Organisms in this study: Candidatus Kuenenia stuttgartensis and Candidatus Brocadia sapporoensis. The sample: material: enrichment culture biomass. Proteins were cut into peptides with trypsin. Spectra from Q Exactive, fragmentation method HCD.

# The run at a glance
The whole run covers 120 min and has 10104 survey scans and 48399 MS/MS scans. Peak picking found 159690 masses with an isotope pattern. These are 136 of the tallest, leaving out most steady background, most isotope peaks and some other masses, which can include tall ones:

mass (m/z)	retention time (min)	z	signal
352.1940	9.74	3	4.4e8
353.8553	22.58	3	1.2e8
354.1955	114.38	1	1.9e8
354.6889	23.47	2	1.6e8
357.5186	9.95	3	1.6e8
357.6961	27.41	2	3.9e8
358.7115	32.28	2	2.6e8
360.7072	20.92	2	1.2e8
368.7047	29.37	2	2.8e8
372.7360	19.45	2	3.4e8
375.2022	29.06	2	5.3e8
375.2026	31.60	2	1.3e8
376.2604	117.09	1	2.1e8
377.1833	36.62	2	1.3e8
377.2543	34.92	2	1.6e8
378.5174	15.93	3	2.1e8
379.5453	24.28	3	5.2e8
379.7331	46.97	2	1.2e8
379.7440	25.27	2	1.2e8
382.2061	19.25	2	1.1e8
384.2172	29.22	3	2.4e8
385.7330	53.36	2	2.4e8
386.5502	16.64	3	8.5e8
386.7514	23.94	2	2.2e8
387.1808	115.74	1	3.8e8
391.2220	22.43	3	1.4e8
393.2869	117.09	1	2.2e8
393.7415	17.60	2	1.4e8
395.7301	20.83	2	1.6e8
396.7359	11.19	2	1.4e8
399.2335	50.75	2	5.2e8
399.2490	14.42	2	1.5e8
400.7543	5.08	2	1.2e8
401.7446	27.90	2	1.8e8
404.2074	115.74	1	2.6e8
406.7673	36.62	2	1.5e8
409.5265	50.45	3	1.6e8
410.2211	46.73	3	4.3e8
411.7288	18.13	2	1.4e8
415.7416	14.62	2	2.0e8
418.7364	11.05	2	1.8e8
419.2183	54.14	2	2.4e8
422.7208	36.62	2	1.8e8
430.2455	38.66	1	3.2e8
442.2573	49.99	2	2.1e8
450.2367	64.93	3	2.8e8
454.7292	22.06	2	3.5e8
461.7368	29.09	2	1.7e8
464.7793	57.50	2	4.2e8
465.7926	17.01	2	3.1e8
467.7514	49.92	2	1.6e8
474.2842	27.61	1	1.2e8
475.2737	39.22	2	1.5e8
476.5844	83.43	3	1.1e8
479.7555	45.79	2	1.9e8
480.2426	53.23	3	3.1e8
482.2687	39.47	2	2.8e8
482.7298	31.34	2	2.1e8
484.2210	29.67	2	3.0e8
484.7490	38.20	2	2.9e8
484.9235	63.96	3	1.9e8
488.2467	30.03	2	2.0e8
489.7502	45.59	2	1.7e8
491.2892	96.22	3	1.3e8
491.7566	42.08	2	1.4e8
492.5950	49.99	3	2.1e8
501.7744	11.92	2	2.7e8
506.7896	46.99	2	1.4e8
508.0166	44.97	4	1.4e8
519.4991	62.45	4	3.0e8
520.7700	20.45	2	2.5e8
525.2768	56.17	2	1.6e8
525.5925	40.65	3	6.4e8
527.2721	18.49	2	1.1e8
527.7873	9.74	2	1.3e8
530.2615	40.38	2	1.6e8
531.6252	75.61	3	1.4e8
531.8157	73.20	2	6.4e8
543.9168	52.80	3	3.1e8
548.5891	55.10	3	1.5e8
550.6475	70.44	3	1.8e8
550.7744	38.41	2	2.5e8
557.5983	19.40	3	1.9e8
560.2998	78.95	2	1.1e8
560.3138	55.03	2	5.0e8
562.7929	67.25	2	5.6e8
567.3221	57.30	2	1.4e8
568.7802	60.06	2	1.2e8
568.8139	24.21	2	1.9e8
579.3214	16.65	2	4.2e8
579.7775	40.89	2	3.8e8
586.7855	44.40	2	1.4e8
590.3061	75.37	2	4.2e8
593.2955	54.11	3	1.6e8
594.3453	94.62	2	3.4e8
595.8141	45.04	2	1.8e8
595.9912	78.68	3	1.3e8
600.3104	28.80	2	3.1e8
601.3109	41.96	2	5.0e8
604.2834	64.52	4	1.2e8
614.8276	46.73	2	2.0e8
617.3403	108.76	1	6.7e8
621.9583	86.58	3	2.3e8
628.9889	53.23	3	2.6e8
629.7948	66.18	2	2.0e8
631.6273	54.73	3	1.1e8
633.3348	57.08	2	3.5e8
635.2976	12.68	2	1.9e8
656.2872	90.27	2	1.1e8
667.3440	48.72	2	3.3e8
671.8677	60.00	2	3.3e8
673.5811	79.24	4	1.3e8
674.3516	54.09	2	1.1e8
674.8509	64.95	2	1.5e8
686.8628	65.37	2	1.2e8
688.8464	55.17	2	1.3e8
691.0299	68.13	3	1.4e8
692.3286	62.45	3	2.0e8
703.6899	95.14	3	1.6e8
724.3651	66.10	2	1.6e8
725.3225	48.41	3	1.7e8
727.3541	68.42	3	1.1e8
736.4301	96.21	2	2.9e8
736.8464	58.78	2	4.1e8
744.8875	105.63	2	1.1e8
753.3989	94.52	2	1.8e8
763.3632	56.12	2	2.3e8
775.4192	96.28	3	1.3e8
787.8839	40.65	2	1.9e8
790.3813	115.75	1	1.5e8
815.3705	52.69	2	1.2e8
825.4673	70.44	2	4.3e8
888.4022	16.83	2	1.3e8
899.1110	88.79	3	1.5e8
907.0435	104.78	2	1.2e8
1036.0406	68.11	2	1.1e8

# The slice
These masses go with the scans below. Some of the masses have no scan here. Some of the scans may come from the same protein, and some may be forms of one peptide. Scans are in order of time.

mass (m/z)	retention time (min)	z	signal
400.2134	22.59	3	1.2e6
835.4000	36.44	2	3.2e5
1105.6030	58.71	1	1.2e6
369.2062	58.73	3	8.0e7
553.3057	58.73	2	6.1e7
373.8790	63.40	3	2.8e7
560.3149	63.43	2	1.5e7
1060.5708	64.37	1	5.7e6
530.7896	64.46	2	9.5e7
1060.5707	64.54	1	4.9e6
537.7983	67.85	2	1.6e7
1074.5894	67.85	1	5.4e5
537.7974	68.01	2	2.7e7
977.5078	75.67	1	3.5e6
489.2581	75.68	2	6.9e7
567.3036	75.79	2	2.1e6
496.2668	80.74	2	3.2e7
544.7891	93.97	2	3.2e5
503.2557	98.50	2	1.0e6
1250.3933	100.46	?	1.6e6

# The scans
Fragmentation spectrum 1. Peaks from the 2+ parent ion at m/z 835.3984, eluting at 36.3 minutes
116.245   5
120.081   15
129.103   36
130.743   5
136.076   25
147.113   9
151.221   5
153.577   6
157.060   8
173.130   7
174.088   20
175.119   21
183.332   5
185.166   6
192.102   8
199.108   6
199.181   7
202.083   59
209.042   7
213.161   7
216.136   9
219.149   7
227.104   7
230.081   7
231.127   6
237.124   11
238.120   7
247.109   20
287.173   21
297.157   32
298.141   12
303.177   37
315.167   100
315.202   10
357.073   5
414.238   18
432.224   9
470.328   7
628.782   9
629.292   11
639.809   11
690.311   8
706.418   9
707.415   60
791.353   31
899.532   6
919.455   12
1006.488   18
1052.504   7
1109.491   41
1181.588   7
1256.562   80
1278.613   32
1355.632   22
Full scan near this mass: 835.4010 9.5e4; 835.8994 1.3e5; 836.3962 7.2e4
Peptide: NSLVFCSKTEEEQR (high)
Peak assignments: imm(F) 120.08, a2 174.09, y1 175.12, internal LV-CO 185.17, b2 202.08, internal LV 213.16, internal SK 216.14, a3 287.17, b3-H2O 297.16, b3-NH3 298.14, y2 303.18, b3 315.17, b4 414.24, y3 432.22, y10++ 628.78, y5 690.31, y6 791.35, y7 919.46, y8 1006.49, y9 1109.49, y10 1256.56, y11 1355.63

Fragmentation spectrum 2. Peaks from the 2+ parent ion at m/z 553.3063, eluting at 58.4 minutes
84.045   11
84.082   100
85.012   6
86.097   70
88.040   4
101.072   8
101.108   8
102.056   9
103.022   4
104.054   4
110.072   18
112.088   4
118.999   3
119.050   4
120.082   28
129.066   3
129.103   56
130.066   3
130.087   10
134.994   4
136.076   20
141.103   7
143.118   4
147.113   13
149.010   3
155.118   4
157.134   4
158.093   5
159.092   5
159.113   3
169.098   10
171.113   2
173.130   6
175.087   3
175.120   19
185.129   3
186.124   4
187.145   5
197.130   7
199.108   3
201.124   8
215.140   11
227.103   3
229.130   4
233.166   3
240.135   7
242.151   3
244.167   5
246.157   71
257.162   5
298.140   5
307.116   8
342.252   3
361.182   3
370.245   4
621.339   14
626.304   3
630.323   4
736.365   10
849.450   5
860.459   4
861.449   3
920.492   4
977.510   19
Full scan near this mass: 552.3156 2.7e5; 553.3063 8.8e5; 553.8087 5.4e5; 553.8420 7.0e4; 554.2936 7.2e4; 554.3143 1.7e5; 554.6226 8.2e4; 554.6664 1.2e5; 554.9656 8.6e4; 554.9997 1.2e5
Peptide: KGALDFLDAR (high)
Peak assignments: imm(K-NH3) 84.08, imm(L/I) 86.10, imm(D) 88.04, internal GA-CO 101.07, a1 101.11, imm(R-NH3) 112.09, imm(F) 120.08, internal GA 129.07, internal AL-CO 157.13, y1-NH3 158.09, b2-NH3 169.10, y1 175.12, internal AL 185.13, b2 186.12, y2-NH3 229.13, b3-NH3 240.14, internal GAL 242.15, y2 246.16, b3 257.16, a4 342.25, y3 361.18, b4 370.25, y5 621.34, y6 736.37, y7 849.45, b8 860.46, y8 920.49, y9 977.51

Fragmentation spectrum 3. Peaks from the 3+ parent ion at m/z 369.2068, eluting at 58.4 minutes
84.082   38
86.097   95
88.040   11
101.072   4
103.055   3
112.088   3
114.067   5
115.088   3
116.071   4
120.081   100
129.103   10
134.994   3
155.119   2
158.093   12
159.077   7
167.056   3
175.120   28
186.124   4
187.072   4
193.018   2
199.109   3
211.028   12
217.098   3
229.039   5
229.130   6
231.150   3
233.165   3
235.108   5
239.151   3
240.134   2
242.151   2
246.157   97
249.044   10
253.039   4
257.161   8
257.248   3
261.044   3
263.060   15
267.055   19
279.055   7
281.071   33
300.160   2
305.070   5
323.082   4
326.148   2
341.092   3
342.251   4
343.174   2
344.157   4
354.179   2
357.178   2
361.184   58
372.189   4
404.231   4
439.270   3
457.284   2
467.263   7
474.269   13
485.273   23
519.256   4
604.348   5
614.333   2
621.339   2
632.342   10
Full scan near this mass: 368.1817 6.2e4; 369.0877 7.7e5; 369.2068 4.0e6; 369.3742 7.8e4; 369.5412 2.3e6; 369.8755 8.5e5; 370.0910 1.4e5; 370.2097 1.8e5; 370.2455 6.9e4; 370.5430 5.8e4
The same neutral mass as scan 2, in a different charge state and at about the same time. Shared peaks include scan 2's b2, b3, y1, y2, y3 and y5.
Peptide: KGALDFLDAR (high)
Peak assignments: imm(K-NH3) 84.08, imm(L/I) 86.10, imm(D) 88.04, imm(R-NH3) 112.09, imm(F) 120.08, y1-NH3 158.09, internal DA-CO 159.08, y1 175.12, b2 186.12, internal DA 187.07, y2-NH3 229.13, b3-H2O 239.15, b3-NH3 240.13, internal GAL 242.15, y2 246.16, b3 257.16, y3-H2O 343.17, y3-NH3 344.16, internal GALD 357.18, y3 361.18, b5-H2O 467.26, y4 474.27, b5 485.27, a6 604.35, b6-H2O 614.33, y5 621.34, b6 632.34

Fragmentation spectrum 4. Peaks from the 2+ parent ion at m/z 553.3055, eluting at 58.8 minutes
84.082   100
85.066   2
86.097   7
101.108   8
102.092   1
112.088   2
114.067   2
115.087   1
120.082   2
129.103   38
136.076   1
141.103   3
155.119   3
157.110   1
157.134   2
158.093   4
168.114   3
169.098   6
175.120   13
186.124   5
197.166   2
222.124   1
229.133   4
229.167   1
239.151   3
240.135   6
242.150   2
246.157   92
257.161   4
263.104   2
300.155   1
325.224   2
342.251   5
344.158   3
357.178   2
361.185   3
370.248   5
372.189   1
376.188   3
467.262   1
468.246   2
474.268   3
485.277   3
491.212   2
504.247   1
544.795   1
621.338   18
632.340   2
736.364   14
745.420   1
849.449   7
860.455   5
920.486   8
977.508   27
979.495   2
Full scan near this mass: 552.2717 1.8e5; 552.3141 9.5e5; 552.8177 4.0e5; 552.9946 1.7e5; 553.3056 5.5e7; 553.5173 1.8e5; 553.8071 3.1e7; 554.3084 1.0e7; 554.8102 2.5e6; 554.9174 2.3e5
Same precursor as scan 2 and at about the same time. Shared peaks include that scan's y1, y2, y3, y5, y6, y7, y8 and y9.
Peptide: KGALDFLDAR (high)
Peak assignments: imm(K-NH3) 84.08, imm(L/I) 86.10, a1 101.11, imm(R-NH3) 112.09, imm(F) 120.08, y1-H2O 157.11, y1-NH3 158.09, b2-H2O 168.11, b2-NH3 169.10, y1 175.12, b2 186.12, y2-NH3 229.13, a3 229.17, b3-H2O 239.15, b3-NH3 240.14, internal GAL 242.15, y2 246.16, b3 257.16, internal DF 263.10, internal ALD 300.16, a4 342.25, y3-NH3 344.16, internal GALD 357.18, y3 361.19, b4 370.25, internal LDF 376.19, b5-H2O 467.26, b5-NH3 468.25, y4 474.27, b5 485.28, internal DFLD 491.21, p-NH3++ 544.80, y5 621.34, b6 632.34, y6 736.36, b7 745.42, y7 849.45, b8 860.46, y8 920.49, y9 977.51

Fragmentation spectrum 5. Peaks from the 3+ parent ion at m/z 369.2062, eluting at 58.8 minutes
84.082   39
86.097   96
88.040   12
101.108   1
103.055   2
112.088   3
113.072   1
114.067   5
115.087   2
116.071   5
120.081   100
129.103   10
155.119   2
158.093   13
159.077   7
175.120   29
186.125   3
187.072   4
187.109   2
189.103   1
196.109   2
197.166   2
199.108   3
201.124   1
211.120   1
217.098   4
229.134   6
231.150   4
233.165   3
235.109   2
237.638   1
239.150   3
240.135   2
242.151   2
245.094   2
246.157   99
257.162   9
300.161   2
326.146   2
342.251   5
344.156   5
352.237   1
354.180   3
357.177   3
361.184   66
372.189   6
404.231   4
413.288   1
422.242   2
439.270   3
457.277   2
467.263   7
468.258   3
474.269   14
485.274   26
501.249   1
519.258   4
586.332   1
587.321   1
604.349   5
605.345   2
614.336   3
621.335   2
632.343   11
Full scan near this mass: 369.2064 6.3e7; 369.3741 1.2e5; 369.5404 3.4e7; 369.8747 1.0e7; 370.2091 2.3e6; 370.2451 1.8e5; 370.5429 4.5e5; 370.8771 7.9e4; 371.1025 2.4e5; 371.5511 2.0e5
The same neutral mass as scan 4, at another charge and at about the same time. The peaks in common include scan 4's b3, b5, b6, y1, y2, y3, y4 and y5.
Peptide: KGALDFLDAR (high)
Peak assignments: imm(K-NH3) 84.08, imm(L/I) 86.10, imm(D) 88.04, a1 101.11, imm(R-NH3) 112.09, imm(F) 120.08, y1-NH3 158.09, internal DA-CO 159.08, y1 175.12, b2 186.13, internal DA 187.07, y2-NH3 229.13, y4++ 237.64, b3-H2O 239.15, b3-NH3 240.14, internal GAL 242.15, y2 246.16, b3 257.16, y3-NH3 344.16, b4-H2O 352.24, internal GALD 357.18, y3 361.18, a5 457.28, b5-H2O 467.26, y4 474.27, b5 485.27, a6 604.35, b6-H2O 614.34, y5 621.34, b6 632.34

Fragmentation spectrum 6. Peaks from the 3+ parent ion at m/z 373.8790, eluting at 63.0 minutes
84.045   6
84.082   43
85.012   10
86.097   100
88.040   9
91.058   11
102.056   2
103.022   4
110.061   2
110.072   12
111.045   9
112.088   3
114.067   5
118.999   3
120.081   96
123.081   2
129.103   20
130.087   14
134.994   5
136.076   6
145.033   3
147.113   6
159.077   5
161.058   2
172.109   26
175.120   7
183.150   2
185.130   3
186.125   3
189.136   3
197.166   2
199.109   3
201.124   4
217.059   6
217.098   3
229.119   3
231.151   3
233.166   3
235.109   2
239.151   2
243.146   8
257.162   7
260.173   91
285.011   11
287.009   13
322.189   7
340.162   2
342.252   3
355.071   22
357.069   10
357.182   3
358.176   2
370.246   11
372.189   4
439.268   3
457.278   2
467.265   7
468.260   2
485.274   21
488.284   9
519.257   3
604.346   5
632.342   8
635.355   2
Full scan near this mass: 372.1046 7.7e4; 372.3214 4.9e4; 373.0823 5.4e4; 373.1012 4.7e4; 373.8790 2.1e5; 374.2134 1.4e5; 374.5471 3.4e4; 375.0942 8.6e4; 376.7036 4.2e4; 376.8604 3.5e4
Relative to scan 3, the neutral mass is about 14.02 Da heavier. Shared peaks include scan 3's b2, b3, b5 and b6. Shifted by that mass: scan 3's y1 to 189.14, y2 to 260.17, y4 to 488.28, y5 to 635.36.
Peptide: KGALDFLDAR(me) (fairly high)
Peak assignments: imm(K-NH3) 84.08, imm(L/I) 86.10, imm(D) 88.04, imm(F) 120.08, y1-NH3 172.11, internal AL 185.13, b2 186.13, y1 189.14, internal LD-CO 201.12, internal LD 229.12, b3-H2O 239.15, y2-NH3 243.15, b3 257.16, y2 260.17, a4 342.25, y3-NH3 358.18, b4 370.25, a5 457.28, b5-H2O 467.27, b5 485.27, y4 488.28, a6 604.35, b6 632.34, y5 635.36

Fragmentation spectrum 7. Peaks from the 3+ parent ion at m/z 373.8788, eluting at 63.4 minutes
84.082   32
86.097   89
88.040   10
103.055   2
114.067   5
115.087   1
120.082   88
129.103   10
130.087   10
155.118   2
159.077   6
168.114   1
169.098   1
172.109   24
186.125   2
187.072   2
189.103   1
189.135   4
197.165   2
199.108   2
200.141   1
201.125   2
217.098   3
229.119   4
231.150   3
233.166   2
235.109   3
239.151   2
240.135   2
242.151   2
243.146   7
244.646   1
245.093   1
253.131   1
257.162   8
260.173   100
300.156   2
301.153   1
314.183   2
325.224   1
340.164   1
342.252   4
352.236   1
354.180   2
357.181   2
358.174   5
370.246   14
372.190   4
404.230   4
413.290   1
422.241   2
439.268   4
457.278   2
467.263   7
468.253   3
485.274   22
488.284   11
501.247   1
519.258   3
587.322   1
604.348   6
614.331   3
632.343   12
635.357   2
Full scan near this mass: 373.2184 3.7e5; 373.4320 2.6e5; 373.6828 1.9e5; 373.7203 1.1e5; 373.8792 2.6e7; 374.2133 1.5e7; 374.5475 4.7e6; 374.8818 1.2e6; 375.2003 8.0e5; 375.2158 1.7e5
The same precursor as scan 6 and at about the same time. Shared peaks include scan 6's b3, b4, b5, b6, y1, y2, y4 and y5.
Peptide: KGALDFLDAR(me) (fairly high)
Peak assignments: imm(K-NH3) 84.08, imm(L/I) 86.10, imm(D) 88.04, imm(F) 120.08, internal DA-CO 159.08, b2-H2O 168.11, b2-NH3 169.10, y1-NH3 172.11, b2 186.13, internal DA 187.07, y1 189.14, internal LD-CO 201.13, internal LD 229.12, b3-H2O 239.15, b3-NH3 240.14, internal GAL 242.15, y2-NH3 243.15, y4++ 244.65, b3 257.16, y2 260.17, internal ALD 300.16, a4 342.25, b4-H2O 352.24, internal GALD 357.18, y3-NH3 358.17, b4 370.25, a5 457.28, b5-H2O 467.26, b5 485.27, y4 488.28, a6 604.35, b6-H2O 614.33, b6 632.34, y5 635.36

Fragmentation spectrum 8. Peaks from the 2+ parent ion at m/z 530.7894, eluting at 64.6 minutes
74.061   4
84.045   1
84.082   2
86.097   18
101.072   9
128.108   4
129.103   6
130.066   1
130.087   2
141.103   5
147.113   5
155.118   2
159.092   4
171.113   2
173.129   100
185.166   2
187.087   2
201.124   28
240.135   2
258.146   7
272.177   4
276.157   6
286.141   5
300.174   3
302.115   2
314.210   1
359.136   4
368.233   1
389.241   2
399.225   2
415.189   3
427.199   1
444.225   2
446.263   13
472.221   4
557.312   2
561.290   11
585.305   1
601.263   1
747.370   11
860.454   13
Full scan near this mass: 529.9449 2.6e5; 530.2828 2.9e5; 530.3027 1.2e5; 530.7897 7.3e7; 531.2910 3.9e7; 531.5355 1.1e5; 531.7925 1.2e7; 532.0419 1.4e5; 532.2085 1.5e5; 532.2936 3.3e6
Peptide: TVLWDGLEK (high)
Peak assignments: a1 74.06, imm(E-H2O) 84.05, imm(K-NH3) 84.08, imm(L/I) 86.10, y1-H2O 129.10, y1-NH3 130.09, y1 147.11, imm(W) 159.09, internal GL 171.11, a2 173.13, b2 201.12, y2-H2O 258.15, internal LW-CO 272.18, y2 276.16, internal DGL 286.14, internal LW 300.17, internal WD 302.12, b3 314.21, internal WDG 359.14, y3 389.24, y4 446.26, internal LWDG 472.22, y5 561.29, y6 747.37, y7 860.45

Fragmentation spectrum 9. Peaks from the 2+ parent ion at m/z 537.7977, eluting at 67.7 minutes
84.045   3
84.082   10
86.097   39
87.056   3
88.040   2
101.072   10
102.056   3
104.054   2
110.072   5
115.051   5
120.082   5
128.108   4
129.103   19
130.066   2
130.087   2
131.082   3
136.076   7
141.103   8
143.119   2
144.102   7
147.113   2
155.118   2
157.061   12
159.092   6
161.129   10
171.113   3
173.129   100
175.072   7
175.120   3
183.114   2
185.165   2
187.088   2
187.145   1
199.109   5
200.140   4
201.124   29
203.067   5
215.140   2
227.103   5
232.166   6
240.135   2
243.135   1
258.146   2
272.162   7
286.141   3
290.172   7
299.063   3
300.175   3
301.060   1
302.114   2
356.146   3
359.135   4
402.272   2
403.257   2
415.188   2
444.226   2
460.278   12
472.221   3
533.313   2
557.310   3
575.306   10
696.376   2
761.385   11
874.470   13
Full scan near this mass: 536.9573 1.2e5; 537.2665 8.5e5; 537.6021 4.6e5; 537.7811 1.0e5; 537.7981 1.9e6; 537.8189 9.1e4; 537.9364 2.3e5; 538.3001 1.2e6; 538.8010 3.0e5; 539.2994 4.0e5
Relative to scan 8, this peptide measures about 14.02 Da heavier. Recurring here: that scan's b2 and y1. Shifted by that mass: scan 8's y2 to 290.17, y3 to 403.26, y4 to 460.28, y5 to 575.31, y6 to 761.39.
Peptide: TVLWDGLE(me)K (fairly high)
Peak assignments: imm(K-NH3) 84.08, imm(L/I) 86.10, imm(D) 88.04, y1-H2O 129.10, y1-NH3 130.09, internal GL-CO 143.12, y1 147.11, imm(W) 159.09, internal GL 171.11, a2 173.13, b2-H2O 183.11, b2 201.12, y2-H2O 272.16, internal DGL 286.14, y2 290.17, internal WD 302.11, internal WDG 359.14, y3 403.26, y4 460.28, internal LWDG 472.22, y5 575.31, y6 761.39, y7 874.47

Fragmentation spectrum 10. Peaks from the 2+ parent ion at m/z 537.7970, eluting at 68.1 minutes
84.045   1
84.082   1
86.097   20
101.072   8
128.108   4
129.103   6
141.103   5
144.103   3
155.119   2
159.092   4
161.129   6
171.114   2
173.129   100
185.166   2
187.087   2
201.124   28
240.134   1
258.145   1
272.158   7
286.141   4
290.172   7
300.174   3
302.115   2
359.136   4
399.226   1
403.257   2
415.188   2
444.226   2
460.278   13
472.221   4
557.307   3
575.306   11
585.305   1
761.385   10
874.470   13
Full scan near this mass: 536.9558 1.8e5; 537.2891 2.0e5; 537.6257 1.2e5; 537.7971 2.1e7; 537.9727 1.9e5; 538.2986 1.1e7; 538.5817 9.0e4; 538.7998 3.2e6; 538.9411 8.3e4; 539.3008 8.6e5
Same precursor as scan 9 and at about the same time. A modification may sit on another residue here, which would move the fragments between the two sites. Recurring here: that scan's b2, y2, y3, y4, y5, y6 and y7.
Peptide: TVLWDGLEK(me) (low); or TVLWDGLE(me)K (very low)
Localization is not certain.
Peak assignments for the leading candidate: imm(E-H2O) 84.05, imm(L/I) 86.10, y1-NH3 144.10, imm(W) 159.09, y1 161.13, internal GL 171.11, a2 173.13, b2 201.12, internal DGL 286.14, y2 290.17, internal LW 300.17, internal WD 302.12, internal WDG 359.14, y3 403.26, y4 460.28, internal LWDG 472.22, y5 575.31, y6 761.39, y7 874.47

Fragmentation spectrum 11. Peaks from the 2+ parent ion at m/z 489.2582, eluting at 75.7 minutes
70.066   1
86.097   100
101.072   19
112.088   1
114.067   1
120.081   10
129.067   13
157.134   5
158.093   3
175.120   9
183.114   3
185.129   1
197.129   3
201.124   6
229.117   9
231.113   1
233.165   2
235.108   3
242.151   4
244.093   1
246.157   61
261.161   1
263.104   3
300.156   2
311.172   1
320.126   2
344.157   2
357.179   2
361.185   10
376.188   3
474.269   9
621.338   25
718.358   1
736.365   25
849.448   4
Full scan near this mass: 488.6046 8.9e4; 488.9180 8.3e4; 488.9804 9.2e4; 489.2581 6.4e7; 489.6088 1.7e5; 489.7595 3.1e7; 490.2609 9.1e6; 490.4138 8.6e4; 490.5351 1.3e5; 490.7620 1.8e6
Compared with scan 4, the neutral mass is about 128.09 Da lighter. The peaks in common include scan 4's y1, y2, y3, y4, y5, y6 and y7. Shifted by that mass: scan 4's b3 to 129.07 (b2 here), b4 to 242.15 (b3 here), b5 to 357.18 (b4 here).
Peptide: GALDFLDAR (high)
Peak assignments: imm(L/I) 86.10, a2 101.07, imm(R-NH3) 112.09, imm(F) 120.08, b2 129.07, internal AL-CO 157.13, y1-NH3 158.09, y1 175.12, internal AL 185.13, internal LD-CO 201.12, internal LD 229.12, internal FL-CO 233.17, internal DF-CO 235.11, b3 242.15, y2 246.16, internal FL 261.16, internal DF 263.10, internal ALD 300.16, y5++ 311.17, y3-NH3 344.16, b4 357.18, y3 361.19, internal LDF 376.19, y4 474.27, y5 621.34, y6-H2O 718.36, y6 736.37, y7 849.45

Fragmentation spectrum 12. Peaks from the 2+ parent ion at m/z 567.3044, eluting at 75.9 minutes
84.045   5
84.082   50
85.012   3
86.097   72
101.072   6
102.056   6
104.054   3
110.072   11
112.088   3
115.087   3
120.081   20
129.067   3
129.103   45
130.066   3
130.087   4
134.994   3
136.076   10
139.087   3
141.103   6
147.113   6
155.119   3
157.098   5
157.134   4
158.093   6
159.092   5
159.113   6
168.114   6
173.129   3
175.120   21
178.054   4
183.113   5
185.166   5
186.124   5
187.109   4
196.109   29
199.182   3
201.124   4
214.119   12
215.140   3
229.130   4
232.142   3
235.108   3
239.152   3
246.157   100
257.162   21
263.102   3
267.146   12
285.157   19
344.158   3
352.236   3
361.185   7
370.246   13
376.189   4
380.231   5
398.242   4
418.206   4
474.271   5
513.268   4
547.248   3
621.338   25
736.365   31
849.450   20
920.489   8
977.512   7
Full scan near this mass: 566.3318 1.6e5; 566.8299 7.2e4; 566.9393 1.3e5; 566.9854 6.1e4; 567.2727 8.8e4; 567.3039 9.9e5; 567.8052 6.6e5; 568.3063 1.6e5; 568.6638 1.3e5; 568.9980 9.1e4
Compared with scan 3, the neutral mass is about 28.00 Da heavier. Recurring here: that scan's y1, y2, y3, y4 and y5. Shifted by that mass: scan 3's b2 to 214.12, b3 to 285.16, b5 to 513.27.
Peptide: (fo)-KGALDFLDAR (medium); or K(fo)GALDFLDAR (very low)
Localization is not certain.
Peak assignments for the leading candidate: imm(K-NH3) 84.08, imm(L/I) 86.10, internal GA-CO 101.07, imm(R-NH3) 112.09, imm(F) 120.08, internal GA 129.07, a1 129.10, b1 157.10, y1-NH3 158.09, y1 175.12, a2 186.12, b2-H2O 196.11, b2 214.12, y2-NH3 229.13, internal DF-CO 235.11, y2 246.16, a3 257.16, internal DF 263.10, b3-H2O 267.15, b3 285.16, y3-NH3 344.16, y3 361.19, a4 370.25, internal LDF 376.19, b4-H2O 380.23, b4 398.24, y4 474.27, b5 513.27, y5 621.34, y6 736.37, y7 849.45, y8 920.49, y9 977.51

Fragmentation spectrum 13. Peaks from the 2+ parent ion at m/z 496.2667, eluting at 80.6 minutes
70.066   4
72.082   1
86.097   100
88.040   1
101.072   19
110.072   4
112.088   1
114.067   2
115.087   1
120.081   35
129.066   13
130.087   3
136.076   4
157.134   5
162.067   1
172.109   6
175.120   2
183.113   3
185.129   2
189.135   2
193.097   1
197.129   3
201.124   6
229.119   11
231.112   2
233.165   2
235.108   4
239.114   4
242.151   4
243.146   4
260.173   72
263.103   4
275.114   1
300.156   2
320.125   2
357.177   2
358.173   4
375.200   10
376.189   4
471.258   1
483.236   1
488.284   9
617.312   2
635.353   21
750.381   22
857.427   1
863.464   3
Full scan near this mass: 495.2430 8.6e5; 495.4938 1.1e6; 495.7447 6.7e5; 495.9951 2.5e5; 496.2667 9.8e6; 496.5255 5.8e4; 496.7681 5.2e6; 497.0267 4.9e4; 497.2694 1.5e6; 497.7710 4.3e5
Compared with scan 11, the neutral mass is about 14.02 Da heavier. Recurring here: scan 11's b2, b3 and b4. Moved by the same mass: that scan's y1 to 189.14, y2 to 260.17, y3 to 375.20, y4 to 488.28, y5 to 635.35.
Peptide: GALDFLDAR(me) (fairly high)
Peak assignments: imm(L/I) 86.10, imm(D) 88.04, a2 101.07, imm(F) 120.08, b2 129.07, internal AL-CO 157.13, y1-NH3 172.11, internal AL 185.13, y1 189.14, internal LD-CO 201.12, internal LD 229.12, internal DF-CO 235.11, b3 242.15, y2-NH3 243.15, y2 260.17, internal DF 263.10, internal ALD 300.16, b4 357.18, y3-NH3 358.17, y3 375.20, internal LDF 376.19, y4-NH3 471.26, y4 488.28, y5 635.35, y6 750.38, y7 863.46

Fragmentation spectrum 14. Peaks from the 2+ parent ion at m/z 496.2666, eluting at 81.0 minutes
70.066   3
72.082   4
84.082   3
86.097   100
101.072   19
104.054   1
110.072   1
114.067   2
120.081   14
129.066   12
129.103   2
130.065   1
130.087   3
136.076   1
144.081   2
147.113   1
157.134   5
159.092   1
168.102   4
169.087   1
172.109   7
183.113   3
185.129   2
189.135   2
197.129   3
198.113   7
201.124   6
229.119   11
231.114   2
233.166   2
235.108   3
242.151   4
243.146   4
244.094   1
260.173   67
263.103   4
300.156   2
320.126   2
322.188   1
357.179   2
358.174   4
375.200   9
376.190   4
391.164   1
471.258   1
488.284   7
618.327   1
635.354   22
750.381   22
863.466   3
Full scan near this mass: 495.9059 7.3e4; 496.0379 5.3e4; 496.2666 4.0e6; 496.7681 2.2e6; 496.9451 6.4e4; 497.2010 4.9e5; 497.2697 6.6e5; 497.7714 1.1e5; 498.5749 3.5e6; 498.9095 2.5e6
Same precursor as scan 13 and at about the same time. Shared peaks include that scan's b4, y1, y2, y3, y4, y5, y6 and y7.
Peptide: GALDFLDAR(me) (fairly high)
Peak assignments: imm(L/I) 86.10, a2 101.07, imm(F) 120.08, b2 129.07, internal AL-CO 157.13, y1-NH3 172.11, internal AL 185.13, y1 189.14, internal LD-CO 201.12, internal LD 229.12, internal DF-CO 235.11, b3 242.15, y2-NH3 243.15, y2 260.17, internal DF 263.10, internal ALD 300.16, b4 357.18, y3-NH3 358.17, y3 375.20, internal LDF 376.19, y4-NH3 471.26, y4 488.28, y5-NH3 618.33, y5 635.35, y6 750.38, y7 863.47

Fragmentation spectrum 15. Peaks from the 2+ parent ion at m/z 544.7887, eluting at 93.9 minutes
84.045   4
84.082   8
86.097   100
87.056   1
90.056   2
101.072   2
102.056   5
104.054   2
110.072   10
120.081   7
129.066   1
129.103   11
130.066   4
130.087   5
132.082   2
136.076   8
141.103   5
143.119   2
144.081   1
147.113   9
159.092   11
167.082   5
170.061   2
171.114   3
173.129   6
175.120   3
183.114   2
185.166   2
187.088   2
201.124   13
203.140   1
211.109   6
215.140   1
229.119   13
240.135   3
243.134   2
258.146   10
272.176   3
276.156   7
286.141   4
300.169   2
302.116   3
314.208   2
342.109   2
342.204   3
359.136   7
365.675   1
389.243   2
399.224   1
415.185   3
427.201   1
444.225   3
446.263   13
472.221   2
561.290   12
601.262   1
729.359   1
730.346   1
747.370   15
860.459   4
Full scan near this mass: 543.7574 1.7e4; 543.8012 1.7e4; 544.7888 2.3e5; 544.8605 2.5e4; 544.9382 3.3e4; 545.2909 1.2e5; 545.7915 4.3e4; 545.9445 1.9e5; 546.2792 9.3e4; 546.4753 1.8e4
Relative to scan 8, this peptide measures about 28.00 Da heavier. The peaks in common include scan 8's y1, y2, y3, y4, y5, y6 and y7. Moved by the same mass: scan 8's b2 to 229.12, b3 to 342.20.
Peptide: (fo)-TVLWDGLEK (medium)
Peak assignments: imm(E-H2O) 84.05, imm(K-NH3) 84.08, imm(L/I) 86.10, a1 102.06, y1-H2O 129.10, y1-NH3 130.09, internal GL-CO 143.12, y1 147.11, imm(W) 159.09, internal GL 171.11, a2 201.12, b2-H2O 211.11, internal LE-CO 215.14, b2 229.12, internal LE 243.13, y2-H2O 258.15, y2 276.16, internal DGL 286.14, internal WD 302.12, a3 314.21, b3 342.20, internal WDG 359.14, y6-NH3++ 365.68, y3 389.24, internal DGLE 415.19, y4 446.26, internal LWDG 472.22, y5 561.29, y6-H2O 729.36, y6-NH3 730.35, y6 747.37, y7 860.46

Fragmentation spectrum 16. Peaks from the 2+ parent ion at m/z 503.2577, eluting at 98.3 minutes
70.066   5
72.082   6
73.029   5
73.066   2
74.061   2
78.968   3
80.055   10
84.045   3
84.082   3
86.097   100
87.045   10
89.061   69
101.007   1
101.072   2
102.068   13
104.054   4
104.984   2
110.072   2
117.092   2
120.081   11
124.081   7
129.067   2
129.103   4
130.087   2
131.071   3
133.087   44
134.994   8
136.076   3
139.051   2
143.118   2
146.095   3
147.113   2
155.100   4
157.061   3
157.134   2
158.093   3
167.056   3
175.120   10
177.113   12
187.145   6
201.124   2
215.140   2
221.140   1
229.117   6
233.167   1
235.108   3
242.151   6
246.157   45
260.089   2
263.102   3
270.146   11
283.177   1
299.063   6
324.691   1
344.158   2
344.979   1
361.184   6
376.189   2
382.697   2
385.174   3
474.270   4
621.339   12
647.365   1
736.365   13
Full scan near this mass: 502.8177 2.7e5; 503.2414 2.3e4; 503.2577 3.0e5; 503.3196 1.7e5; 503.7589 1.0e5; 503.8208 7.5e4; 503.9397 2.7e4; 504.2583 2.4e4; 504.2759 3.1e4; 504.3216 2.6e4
Relative to scan 11, the neutral mass is about 28.00 Da heavier. The peaks in common include that scan's y1, y2, y3, y4, y5 and y6. Shifted by that mass: scan 11's b2 to 157.06, b3 to 270.15, b4 to 385.17.
Peptide: (fo)-GALDFLDAR (fairly high)
Peak assignments: imm(L/I) 86.10, imm(F) 120.08, a2 129.07, b2-H2O 139.05, b2 157.06, y1-NH3 158.09, y1 175.12, internal DF-CO 235.11, a3 242.15, y2 246.16, internal DF 263.10, b3 270.15, y3-NH3 344.16, y3 361.18, internal LDF 376.19, b4 385.17, y4 474.27, y5 621.34, y6 736.37

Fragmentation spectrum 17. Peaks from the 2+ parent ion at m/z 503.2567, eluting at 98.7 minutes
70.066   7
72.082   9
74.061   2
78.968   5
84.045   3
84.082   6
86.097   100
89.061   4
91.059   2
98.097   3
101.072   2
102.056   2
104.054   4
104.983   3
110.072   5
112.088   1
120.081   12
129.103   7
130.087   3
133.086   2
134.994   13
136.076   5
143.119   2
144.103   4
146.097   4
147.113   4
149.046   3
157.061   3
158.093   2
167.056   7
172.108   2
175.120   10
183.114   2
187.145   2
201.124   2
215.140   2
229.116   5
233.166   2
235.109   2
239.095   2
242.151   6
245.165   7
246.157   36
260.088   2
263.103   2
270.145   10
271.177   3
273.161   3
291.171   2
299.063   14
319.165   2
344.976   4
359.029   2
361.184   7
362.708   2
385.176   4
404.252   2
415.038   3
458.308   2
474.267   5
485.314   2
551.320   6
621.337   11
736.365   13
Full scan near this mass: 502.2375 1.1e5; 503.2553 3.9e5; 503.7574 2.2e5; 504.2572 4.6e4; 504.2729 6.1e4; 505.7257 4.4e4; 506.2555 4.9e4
The same precursor as scan 16 and at about the same time. The peaks in common include scan 16's b3, b4, y1, y2, y3, y4, y5 and y6.
Peptide: (fo)-GALDFLDAR (fairly high)
Peak assignments: imm(L/I) 86.10, imm(R-NH3) 112.09, imm(F) 120.08, b2 157.06, y1-NH3 158.09, y1 175.12, internal DF-CO 235.11, a3 242.15, y2 246.16, internal DF 263.10, b3 270.15, y3 361.18, b4 385.18, y4 474.27, y5 621.34, y6 736.37

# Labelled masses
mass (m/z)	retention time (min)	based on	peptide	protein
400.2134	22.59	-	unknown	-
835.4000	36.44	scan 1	NSLVFCSKTEEEQR	pqqC
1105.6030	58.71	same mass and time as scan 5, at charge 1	KGALDFLDAR	pqqC
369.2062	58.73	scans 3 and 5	KGALDFLDAR	pqqC
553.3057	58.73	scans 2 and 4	KGALDFLDAR	pqqC
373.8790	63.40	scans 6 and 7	KGALDFLDAR(me)	pqqC
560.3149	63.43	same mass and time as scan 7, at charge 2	KGALDFLDAR(me)	pqqC
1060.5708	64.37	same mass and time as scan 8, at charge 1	TVLWDGLEK	pqqC
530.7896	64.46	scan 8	TVLWDGLEK	pqqC
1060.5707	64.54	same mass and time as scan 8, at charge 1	TVLWDGLEK	pqqC
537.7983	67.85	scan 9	TVLWDGLE(me)K	pqqC
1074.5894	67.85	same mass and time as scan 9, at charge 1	TVLWDGLE(me)K	pqqC
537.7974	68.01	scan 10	TVLWDGLEK(me) (site uncertain)	pqqC
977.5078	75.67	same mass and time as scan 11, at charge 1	GALDFLDAR	pqqC
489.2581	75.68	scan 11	GALDFLDAR	pqqC
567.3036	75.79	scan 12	(fo)-KGALDFLDAR (site uncertain)	pqqC
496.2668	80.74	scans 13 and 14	GALDFLDAR(me)	pqqC
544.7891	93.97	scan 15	(fo)-TVLWDGLEK (uncertain)	pqqC, if the peptide is right
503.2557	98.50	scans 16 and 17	(fo)-GALDFLDAR	pqqC
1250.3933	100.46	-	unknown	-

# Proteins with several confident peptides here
- Scans 1, 2, 3, 4, 5, 6, 7, 8, 9, 10, 11, 12, 13, 14, 16 and 17: 4 peptides of Putative PQQ biosynthesis protein C (pqqC, Q1PYI1, Kuenenia stuttgartiensis). These scans cover residues 197-210 and 214-232 of its 236 residues. Scan 15 may belong here too.